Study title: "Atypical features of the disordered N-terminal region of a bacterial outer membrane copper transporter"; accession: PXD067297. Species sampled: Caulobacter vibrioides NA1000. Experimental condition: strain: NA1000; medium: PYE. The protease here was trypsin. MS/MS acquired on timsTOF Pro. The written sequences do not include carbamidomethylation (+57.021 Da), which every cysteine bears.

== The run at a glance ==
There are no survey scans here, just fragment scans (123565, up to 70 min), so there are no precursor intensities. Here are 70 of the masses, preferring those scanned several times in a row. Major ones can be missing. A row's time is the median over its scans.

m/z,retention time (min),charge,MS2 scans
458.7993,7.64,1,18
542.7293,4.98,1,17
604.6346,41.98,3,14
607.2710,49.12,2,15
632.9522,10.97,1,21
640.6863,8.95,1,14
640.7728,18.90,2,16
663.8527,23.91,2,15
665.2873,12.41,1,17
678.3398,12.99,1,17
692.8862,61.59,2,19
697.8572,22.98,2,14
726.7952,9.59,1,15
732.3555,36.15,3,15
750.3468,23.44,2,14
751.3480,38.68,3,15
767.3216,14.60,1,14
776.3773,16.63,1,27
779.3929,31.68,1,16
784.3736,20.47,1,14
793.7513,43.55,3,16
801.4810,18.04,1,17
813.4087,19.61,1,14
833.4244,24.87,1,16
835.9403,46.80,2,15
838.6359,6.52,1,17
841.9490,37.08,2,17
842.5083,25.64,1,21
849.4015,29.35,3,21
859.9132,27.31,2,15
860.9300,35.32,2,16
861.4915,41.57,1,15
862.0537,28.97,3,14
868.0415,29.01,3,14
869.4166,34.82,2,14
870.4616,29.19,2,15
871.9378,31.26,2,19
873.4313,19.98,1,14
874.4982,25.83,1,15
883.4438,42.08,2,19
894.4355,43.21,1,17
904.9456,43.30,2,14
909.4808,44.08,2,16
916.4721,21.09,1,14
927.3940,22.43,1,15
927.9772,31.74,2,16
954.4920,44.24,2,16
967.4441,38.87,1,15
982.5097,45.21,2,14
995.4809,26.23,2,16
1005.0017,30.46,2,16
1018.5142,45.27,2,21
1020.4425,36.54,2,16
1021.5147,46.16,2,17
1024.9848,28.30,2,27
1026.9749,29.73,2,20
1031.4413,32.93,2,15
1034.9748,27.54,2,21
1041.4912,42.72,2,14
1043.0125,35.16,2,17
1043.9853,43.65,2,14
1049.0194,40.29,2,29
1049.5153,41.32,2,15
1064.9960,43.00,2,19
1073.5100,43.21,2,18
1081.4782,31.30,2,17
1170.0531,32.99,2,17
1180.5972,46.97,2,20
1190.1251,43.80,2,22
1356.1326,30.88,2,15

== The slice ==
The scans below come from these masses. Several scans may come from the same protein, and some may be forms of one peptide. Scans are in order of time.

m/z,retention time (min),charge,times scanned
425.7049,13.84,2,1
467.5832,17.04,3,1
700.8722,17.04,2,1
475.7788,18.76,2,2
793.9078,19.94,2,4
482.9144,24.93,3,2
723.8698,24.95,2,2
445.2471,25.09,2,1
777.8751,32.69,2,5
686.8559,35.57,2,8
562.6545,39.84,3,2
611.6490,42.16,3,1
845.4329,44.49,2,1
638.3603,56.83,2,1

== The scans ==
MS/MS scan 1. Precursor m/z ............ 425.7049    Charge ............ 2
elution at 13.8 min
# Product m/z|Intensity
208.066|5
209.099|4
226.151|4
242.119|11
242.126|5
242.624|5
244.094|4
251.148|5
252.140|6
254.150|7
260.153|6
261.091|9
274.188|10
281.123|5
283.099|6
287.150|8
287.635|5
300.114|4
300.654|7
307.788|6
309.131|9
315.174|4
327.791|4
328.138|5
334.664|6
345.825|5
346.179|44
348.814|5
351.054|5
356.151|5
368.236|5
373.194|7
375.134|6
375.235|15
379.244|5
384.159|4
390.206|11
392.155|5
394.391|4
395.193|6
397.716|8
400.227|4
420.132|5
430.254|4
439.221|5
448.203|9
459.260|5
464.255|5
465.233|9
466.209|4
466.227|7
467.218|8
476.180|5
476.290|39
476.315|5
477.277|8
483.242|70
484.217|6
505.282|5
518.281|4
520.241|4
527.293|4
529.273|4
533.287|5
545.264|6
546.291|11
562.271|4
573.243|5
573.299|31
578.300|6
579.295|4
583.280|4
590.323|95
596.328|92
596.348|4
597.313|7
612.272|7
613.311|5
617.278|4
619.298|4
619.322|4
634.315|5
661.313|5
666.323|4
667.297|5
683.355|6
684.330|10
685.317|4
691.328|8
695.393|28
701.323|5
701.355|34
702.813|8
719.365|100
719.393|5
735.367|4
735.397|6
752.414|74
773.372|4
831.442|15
Fragment matches: {"274.188": "y2", "375.235": "y3", "476.290": "y4", "590.323": "y5", "719.365": "y6", "261.091": "b2", "375.134": "b3", "476.180": "b4", "459.260": "y4-NH3", "573.299": "y5-NH3", "287.150": "y5-NH3++", "701.355": "y6-H2O"}
Plausible peptides:
  MENTTVR	near certain

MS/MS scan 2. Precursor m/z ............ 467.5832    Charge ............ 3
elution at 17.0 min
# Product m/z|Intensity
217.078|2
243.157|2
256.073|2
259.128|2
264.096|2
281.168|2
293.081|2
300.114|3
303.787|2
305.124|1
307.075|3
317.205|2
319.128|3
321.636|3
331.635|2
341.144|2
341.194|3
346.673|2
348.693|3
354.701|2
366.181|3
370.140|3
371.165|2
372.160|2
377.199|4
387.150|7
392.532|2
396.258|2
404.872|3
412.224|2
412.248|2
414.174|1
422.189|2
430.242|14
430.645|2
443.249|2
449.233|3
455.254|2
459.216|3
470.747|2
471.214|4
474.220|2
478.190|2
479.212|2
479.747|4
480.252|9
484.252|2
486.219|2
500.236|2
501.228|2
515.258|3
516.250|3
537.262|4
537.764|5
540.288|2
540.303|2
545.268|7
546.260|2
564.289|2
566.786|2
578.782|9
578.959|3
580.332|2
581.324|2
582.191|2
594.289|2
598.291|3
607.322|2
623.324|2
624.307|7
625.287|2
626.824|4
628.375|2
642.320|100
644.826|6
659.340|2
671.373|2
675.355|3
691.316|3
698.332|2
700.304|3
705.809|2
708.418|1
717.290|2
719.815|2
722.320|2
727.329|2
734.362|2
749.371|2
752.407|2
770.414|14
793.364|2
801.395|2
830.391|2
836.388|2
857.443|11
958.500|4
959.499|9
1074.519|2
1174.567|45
Fragment matches: {"430.242": "y4", "545.268": "y5", "642.320": "y6", "770.414": "y7", "857.443": "y8", "958.500": "y9", "479.747": "y9++", "537.262": "y10++", "1174.567": "y11", "443.249": "b4", "412.224": "y4-H2O", "624.307": "y6-H2O", "625.287": "y6-NH3", "752.407": "y7-H2O", "377.199": "y7-NH3++", "470.747": "y9-H2O++", "578.782": "y11-H2O++", "537.764": "y10++ isotope"}
Plausible peptides:
  IITDTSKPDGTPR	near certain

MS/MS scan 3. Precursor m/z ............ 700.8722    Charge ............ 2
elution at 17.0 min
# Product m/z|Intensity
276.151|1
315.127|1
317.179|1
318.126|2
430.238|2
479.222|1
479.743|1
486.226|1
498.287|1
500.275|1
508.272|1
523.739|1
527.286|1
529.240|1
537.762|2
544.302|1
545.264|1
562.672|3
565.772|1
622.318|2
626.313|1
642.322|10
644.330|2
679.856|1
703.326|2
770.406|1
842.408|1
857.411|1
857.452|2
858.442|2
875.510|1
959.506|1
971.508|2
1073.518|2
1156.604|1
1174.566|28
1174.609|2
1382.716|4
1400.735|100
Same neutral mass as scan 2, at another charge and at about the same time. The peaks in common include scan 2's y4, y5, y6, y7, y8, y9++ and y11.
Fragment matches: {"430.238": "y4", "545.264": "y5", "642.322": "y6", "770.406": "y7", "857.452": "y8", "479.743": "y9++", "1073.518": "y10", "1174.566": "y11", "644.330": "y12++", "544.302": "b5", "971.508": "b9", "1400.735": "precursor", "317.179": "int. TSK", "318.126": "int. TDT"}
Plausible peptides:
  IITDTSKPDGTPR	near certain

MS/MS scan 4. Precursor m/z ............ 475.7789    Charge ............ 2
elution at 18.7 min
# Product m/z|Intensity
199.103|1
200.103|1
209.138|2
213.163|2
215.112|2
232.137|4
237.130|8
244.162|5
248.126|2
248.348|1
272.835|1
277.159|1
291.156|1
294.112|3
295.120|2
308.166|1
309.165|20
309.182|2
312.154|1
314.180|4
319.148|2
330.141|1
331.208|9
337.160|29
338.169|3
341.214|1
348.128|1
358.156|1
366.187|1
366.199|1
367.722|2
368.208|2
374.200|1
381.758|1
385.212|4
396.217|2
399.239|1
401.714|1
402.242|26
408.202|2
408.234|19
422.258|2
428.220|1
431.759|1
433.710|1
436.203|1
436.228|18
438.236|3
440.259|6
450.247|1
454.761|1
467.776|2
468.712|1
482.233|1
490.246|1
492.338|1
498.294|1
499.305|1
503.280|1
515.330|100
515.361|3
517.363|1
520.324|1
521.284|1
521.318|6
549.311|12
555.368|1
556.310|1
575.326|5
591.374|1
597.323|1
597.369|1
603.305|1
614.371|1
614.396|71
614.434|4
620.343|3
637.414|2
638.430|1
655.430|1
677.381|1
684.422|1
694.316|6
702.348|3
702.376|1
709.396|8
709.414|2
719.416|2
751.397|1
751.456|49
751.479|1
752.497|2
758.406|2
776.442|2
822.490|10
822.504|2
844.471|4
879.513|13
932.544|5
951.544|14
Fragment matches: {"232.137": "y2", "331.208": "y3", "402.242": "y4", "515.330": "y5", "614.396": "y6", "751.456": "y7", "822.490": "y8", "879.513": "y9", "440.259": "y9++", "200.103": "b3", "337.160": "b4", "436.228": "b5", "549.311": "b6", "620.343": "b7", "719.416": "b8", "776.442": "b9", "215.112": "y2-NH3", "314.180": "y3-NH3", "385.212": "y4-NH3", "498.294": "y5-NH3", "597.369": "y6-NH3", "367.722": "y7-NH3++", "319.148": "b4-H2O", "309.165": "a4", "408.234": "a5", "521.318": "a6", "341.214": "int. IAVG"}
Plausible peptides:
  AGAHVIAVGR	near certain

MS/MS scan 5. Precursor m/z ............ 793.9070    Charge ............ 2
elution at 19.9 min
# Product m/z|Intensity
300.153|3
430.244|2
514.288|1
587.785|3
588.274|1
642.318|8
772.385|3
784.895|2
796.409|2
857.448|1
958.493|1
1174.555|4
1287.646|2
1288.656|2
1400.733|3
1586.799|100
Relative to scan 3, this peptide measures about 186.07 Da heavier. Recurring here: that scan's y4, y6, y8 and y11.
Fragment matches: {"430.244": "y4", "642.318": "y6", "857.448": "y8", "958.493": "y9", "1174.555": "y11", "587.785": "y11++", "1287.646": "y12", "1400.733": "y13", "300.153": "b3", "514.288": "b5", "784.895": "precursor-H2O++", "1586.799": "precursor", "1288.656": "y12 isotope"}
Plausible peptides:
  GEIITDTSKPDGTPR	near certain

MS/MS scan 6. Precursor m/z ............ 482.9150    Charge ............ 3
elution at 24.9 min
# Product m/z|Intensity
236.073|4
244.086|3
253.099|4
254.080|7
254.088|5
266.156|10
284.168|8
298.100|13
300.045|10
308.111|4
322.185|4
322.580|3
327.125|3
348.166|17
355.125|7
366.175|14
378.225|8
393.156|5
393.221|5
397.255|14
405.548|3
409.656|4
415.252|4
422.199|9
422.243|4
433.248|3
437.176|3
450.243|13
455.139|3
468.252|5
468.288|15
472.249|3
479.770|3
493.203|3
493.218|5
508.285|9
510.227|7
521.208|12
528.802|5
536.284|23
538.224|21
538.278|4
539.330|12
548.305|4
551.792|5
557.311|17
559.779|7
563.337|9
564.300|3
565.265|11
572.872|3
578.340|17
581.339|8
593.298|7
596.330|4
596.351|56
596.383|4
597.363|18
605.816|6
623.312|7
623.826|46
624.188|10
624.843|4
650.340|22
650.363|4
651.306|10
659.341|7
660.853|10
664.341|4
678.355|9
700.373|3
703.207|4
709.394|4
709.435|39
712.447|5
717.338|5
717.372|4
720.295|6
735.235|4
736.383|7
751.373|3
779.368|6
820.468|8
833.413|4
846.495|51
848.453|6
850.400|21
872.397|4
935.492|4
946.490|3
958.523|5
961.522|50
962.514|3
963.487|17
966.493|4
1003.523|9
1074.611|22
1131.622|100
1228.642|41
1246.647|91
Fragment matches: {"284.168": "y2", "397.255": "y3", "468.288": "y4", "539.330": "y5", "596.351": "y6", "709.435": "y7", "846.495": "y8", "961.522": "y9", "1074.611": "y10", "1131.622": "y11", "1246.647": "y12", "623.826": "y12++", "659.341": "y13++", "528.802": "y10-H2O++", "557.311": "y11-H2O++", "1228.642": "y12-H2O", "650.340": "y13-H2O++", "298.100": "b3-H2O", "355.125": "b4-H2O", "720.295": "b7-H2O", "322.185": "int. AIH", "366.175": "int. LDH", "393.221": "int. AAIH"}
Plausible peptides:
  EADGLDHLGAAIHK	near certain

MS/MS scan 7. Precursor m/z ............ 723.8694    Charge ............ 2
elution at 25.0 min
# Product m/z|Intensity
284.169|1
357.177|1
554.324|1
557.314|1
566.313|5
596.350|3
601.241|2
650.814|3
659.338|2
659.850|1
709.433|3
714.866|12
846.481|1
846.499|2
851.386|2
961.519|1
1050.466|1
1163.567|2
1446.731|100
The same neutral mass as scan 6, at another charge and at about the same time. The peaks in common include that scan's y2, y6, y7, y8, y9 and y13++.
Fragment matches: {"284.169": "y2", "596.350": "y6", "709.433": "y7", "846.499": "y8", "961.519": "y9", "566.313": "y11++", "659.338": "y13++", "601.241": "b6", "851.386": "b8", "1050.466": "b11", "1163.567": "b12", "650.814": "b13++", "557.314": "y11-H2O++", "714.866": "precursor-H2O++", "1446.731": "precursor", "357.177": "int. ADGL"}
Plausible peptides:
  EADGLDHLGAAIHK	near certain

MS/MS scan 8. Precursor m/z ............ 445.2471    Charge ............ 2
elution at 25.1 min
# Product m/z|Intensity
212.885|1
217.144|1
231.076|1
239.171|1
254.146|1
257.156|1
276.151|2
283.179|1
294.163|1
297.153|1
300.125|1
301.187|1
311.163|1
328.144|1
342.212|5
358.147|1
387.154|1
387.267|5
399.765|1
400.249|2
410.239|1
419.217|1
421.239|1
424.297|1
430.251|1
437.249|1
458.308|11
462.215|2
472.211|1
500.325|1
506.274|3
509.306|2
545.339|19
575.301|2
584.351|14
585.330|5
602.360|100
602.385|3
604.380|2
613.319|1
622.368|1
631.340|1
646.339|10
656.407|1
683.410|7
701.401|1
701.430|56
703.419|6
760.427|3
Fragment matches: {"387.267": "y3", "458.308": "y4", "545.339": "y5", "602.360": "y6", "701.430": "y7", "257.156": "y2-NH3", "584.351": "y6-H2O", "585.330": "y6-NH3", "683.410": "y7-H2O", "342.212": "y7-H2O++"}
Plausible peptides:
  GMVGSAIVR	near certain

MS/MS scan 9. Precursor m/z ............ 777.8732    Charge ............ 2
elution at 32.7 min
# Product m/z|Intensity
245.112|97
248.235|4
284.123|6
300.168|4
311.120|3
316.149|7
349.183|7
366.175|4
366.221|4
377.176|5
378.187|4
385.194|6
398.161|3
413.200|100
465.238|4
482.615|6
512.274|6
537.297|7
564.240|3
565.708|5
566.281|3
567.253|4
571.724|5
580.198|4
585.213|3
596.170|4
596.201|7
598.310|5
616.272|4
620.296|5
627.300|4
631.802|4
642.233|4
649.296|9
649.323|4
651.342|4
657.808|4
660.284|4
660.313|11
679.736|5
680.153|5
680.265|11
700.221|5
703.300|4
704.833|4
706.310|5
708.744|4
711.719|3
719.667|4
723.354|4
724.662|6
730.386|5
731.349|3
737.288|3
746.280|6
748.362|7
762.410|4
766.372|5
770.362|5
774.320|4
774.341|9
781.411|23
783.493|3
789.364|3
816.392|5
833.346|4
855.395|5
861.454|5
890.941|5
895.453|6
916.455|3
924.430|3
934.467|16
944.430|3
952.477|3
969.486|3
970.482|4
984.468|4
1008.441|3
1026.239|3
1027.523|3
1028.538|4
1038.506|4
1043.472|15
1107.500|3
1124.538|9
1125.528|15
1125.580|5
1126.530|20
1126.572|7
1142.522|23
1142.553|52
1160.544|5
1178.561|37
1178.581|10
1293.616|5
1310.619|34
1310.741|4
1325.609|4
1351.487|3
Fragment matches: {"245.112": "y2", "316.149": "y3", "413.200": "y4", "512.274": "y5", "781.411": "y8", "895.453": "y9", "1178.561": "y12", "377.176": "b4", "774.341": "b8", "1043.472": "b11", "1142.553": "b12", "1310.619": "b14", "1160.544": "y12-H2O", "924.430": "b10-H2O", "1124.538": "b12-H2O", "1125.528": "b12-NH3", "1293.616": "b14-NH3", "349.183": "a4", "284.123": "int. PGE", "537.297": "int. PATVPA", "1126.530": "b12-NH3 isotope"}
Plausible peptides:
  SAAFPGENPATVPAPE	very likely

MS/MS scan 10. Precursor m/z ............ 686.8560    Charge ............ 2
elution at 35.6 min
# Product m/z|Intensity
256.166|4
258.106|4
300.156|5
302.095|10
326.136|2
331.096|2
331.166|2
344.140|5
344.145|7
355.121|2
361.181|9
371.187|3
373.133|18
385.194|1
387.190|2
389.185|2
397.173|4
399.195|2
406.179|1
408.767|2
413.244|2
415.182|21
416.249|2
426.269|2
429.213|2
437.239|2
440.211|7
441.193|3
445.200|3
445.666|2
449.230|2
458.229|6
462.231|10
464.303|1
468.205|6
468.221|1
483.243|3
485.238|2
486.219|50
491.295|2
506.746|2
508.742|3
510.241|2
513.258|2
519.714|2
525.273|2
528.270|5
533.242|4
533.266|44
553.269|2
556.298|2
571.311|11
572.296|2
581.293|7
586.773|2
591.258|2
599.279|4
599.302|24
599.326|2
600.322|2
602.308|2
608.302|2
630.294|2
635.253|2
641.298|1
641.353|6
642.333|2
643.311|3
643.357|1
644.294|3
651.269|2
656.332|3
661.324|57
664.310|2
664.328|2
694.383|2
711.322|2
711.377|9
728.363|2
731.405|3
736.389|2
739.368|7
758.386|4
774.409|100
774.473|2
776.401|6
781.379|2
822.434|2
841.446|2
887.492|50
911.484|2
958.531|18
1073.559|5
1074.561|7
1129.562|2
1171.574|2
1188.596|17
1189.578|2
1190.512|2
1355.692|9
Fragment matches: {"361.181": "y3", "462.231": "y4", "533.266": "y5", "661.324": "y6", "331.166": "y6++", "774.409": "y7", "887.492": "y8", "958.531": "y9", "1073.559": "y10", "1188.596": "y11", "300.156": "b3", "415.182": "b4", "486.219": "b5", "599.302": "b6", "911.484": "b9", "445.200": "y4-NH3", "643.311": "y6-H2O", "644.294": "y6-NH3", "642.333": "y12-H2O++", "397.173": "b4-H2O", "468.205": "b5-H2O", "581.293": "b6-H2O", "694.383": "b7-H2O", "822.434": "b8-H2O", "387.190": "a4", "571.311": "a6", "344.145": "int. LDD", "426.269": "int. AILQ"}
Plausible peptides:
  ALDDAILQATGER	near certain

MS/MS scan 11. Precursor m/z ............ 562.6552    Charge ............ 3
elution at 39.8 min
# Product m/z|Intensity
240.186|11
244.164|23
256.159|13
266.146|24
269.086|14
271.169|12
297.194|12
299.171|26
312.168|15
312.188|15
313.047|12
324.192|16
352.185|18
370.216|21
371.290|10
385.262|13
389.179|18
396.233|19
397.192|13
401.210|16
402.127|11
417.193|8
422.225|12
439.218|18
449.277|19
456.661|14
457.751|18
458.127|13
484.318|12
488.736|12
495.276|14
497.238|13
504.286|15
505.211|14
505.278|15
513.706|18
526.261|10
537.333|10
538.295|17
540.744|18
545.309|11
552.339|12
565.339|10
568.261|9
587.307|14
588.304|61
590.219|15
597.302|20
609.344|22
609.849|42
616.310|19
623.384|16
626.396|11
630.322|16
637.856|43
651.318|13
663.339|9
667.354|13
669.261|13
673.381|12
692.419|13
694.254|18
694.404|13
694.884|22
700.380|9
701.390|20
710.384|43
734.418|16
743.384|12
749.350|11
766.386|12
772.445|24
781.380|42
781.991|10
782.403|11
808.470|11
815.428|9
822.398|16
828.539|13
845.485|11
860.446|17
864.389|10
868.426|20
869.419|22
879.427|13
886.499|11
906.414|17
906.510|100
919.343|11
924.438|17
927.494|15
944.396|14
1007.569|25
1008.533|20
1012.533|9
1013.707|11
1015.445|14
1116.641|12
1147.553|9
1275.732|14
Fragment matches: {"244.164": "y2", "710.384": "y6", "906.510": "y8", "1007.569": "y9", "504.286": "y9++", "609.344": "y11++", "637.856": "y12++", "694.404": "y13++", "772.445": "y15++", "299.171": "b4", "495.276": "y9-H2O++"}
Plausible peptides:
  AAGVLGPLTPVSHLEPK	near certain

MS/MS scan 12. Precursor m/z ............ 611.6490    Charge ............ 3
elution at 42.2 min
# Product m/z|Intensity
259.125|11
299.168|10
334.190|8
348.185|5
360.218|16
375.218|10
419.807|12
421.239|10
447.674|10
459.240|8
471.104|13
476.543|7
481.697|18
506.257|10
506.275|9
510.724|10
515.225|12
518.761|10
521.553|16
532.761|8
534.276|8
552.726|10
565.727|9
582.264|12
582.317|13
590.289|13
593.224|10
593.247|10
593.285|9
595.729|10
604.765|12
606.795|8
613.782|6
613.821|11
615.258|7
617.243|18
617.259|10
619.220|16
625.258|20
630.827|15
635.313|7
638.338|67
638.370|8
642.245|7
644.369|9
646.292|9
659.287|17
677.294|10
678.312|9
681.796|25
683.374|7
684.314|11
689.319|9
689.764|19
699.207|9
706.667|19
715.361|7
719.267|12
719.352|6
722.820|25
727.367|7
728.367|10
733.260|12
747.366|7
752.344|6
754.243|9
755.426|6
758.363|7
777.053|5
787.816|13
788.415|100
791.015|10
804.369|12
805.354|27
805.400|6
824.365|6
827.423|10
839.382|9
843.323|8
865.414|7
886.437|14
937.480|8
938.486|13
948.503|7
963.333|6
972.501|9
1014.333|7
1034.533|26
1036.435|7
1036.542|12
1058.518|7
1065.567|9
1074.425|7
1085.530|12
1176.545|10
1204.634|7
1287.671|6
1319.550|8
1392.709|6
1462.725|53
Fragment matches: {"360.218": "y4", "638.338": "y6", "937.480": "y9", "1034.533": "y10", "1462.725": "y14", "788.415": "y15++", "506.257": "b9++", "532.761": "b10-H2O++", "728.367": "b13-H2O++"}
Plausible peptides:
  AWIADNKPDAIFMAAAK	likely

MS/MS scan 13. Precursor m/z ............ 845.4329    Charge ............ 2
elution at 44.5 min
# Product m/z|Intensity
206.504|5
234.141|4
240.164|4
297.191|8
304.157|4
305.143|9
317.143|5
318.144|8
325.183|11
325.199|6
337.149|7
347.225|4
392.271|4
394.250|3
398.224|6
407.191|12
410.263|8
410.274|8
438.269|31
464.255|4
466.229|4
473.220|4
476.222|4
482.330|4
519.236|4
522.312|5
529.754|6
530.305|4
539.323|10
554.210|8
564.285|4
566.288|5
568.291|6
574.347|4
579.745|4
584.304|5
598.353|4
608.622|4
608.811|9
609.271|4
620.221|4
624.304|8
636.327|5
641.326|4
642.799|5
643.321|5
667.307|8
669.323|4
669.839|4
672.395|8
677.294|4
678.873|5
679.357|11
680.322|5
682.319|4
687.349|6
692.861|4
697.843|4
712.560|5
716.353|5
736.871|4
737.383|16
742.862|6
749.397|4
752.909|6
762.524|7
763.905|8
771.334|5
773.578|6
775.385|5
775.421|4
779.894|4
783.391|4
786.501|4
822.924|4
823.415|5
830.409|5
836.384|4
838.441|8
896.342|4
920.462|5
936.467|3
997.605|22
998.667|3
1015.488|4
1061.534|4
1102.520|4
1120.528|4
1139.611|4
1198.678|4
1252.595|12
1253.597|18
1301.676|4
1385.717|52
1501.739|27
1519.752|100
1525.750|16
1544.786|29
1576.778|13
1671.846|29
Fragment matches: {"305.143": "y3", "936.467": "y8", "1252.595": "y11", "1519.752": "y14", "1576.778": "y15", "325.183": "b4", "438.269": "b5", "539.323": "b6", "1385.717": "b13", "736.871": "b14++", "1501.739": "y14-H2O", "779.894": "y15-H2O++", "636.327": "b7-NH3", "737.383": "b8-NH3", "1525.750": "b15-H2O", "297.191": "a4", "410.274": "a5", "317.143": "int. TNT", "519.236": "int. YAHF", "584.304": "int. PGITNT", "1253.597": "y11 isotope"}
Plausible peptides:
  LGPGITNTYAHFLSAQ	very likely

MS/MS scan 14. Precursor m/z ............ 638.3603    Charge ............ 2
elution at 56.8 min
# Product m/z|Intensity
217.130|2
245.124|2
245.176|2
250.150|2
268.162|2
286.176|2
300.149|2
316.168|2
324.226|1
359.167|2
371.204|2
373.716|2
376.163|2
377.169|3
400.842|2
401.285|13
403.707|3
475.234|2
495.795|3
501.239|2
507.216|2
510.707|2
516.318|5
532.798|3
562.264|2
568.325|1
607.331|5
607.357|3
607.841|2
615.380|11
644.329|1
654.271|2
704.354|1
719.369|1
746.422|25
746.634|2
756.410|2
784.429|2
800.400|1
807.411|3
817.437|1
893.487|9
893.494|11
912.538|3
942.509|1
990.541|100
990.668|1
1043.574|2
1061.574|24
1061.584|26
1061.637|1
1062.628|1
Fragment matches: {"401.285": "y3", "516.318": "y4", "615.380": "y5", "746.422": "y6", "373.716": "y6++", "893.494": "y7", "990.541": "y8", "1061.584": "y9", "286.176": "b3", "1043.574": "y9-H2O", "268.162": "b3-H2O", "316.168": "int. APF", "475.234": "int. PFMV"}
Plausible peptides:
  TIAPFMVDLLR	near certain

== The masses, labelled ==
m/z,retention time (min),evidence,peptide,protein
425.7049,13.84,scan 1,MENTTVR,Short chain dehydrogenase (A0A0H3C836)
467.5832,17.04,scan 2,IITDTSKPDGTPR,fcl
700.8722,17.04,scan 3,IITDTSKPDGTPR,fcl
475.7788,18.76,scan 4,AGAHVIAVGR,Short chain dehydrogenase (A0A0H3C836)
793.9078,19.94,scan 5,GEIITDTSKPDGTPR,fcl
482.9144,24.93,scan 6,EADGLDHLGAAIHK,Short chain dehydrogenase (A0A0H3C836)
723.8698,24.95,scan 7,EADGLDHLGAAIHK,Short chain dehydrogenase (A0A0H3C836)
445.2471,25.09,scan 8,GMVGSAIVR,fcl
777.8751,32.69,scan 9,SAAFPGENPATVPAPE,Short chain dehydrogenase (A0A0H3C836)
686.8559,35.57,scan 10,ALDDAILQATGER,Short chain dehydrogenase (A0A0H3C836)
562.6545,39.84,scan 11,AAGVLGPLTPVSHLEPK,Short chain dehydrogenase (A0A0H3C836)
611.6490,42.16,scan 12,AWIADNKPDAIFMAAAK (uncertain),"fcl, if the peptide is right"
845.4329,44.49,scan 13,LGPGITNTYAHFLSAQ,fcl
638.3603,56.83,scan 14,TIAPFMVDLLR,Short chain dehydrogenase (A0A0H3C836)

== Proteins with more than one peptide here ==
- Scans 1, 4, 6, 7, 9, 10, 11 and 14: 7 peptides of Short chain dehydrogenase (CCNA_01728, A0A0H3C836). These scans cover residues 34-43, 50-62, 72-85, 96-112, 180-186 and 201-227 of its 251 residues.
- Scans 2, 3, 5, 8 and 13: 4 peptides of GDP-L-fucose synthase (fcl, A0A0H3C5H3). These scans cover residues 29-37, 274-288 and 307-322 of its 322 residues. Scan 12 may belong here too.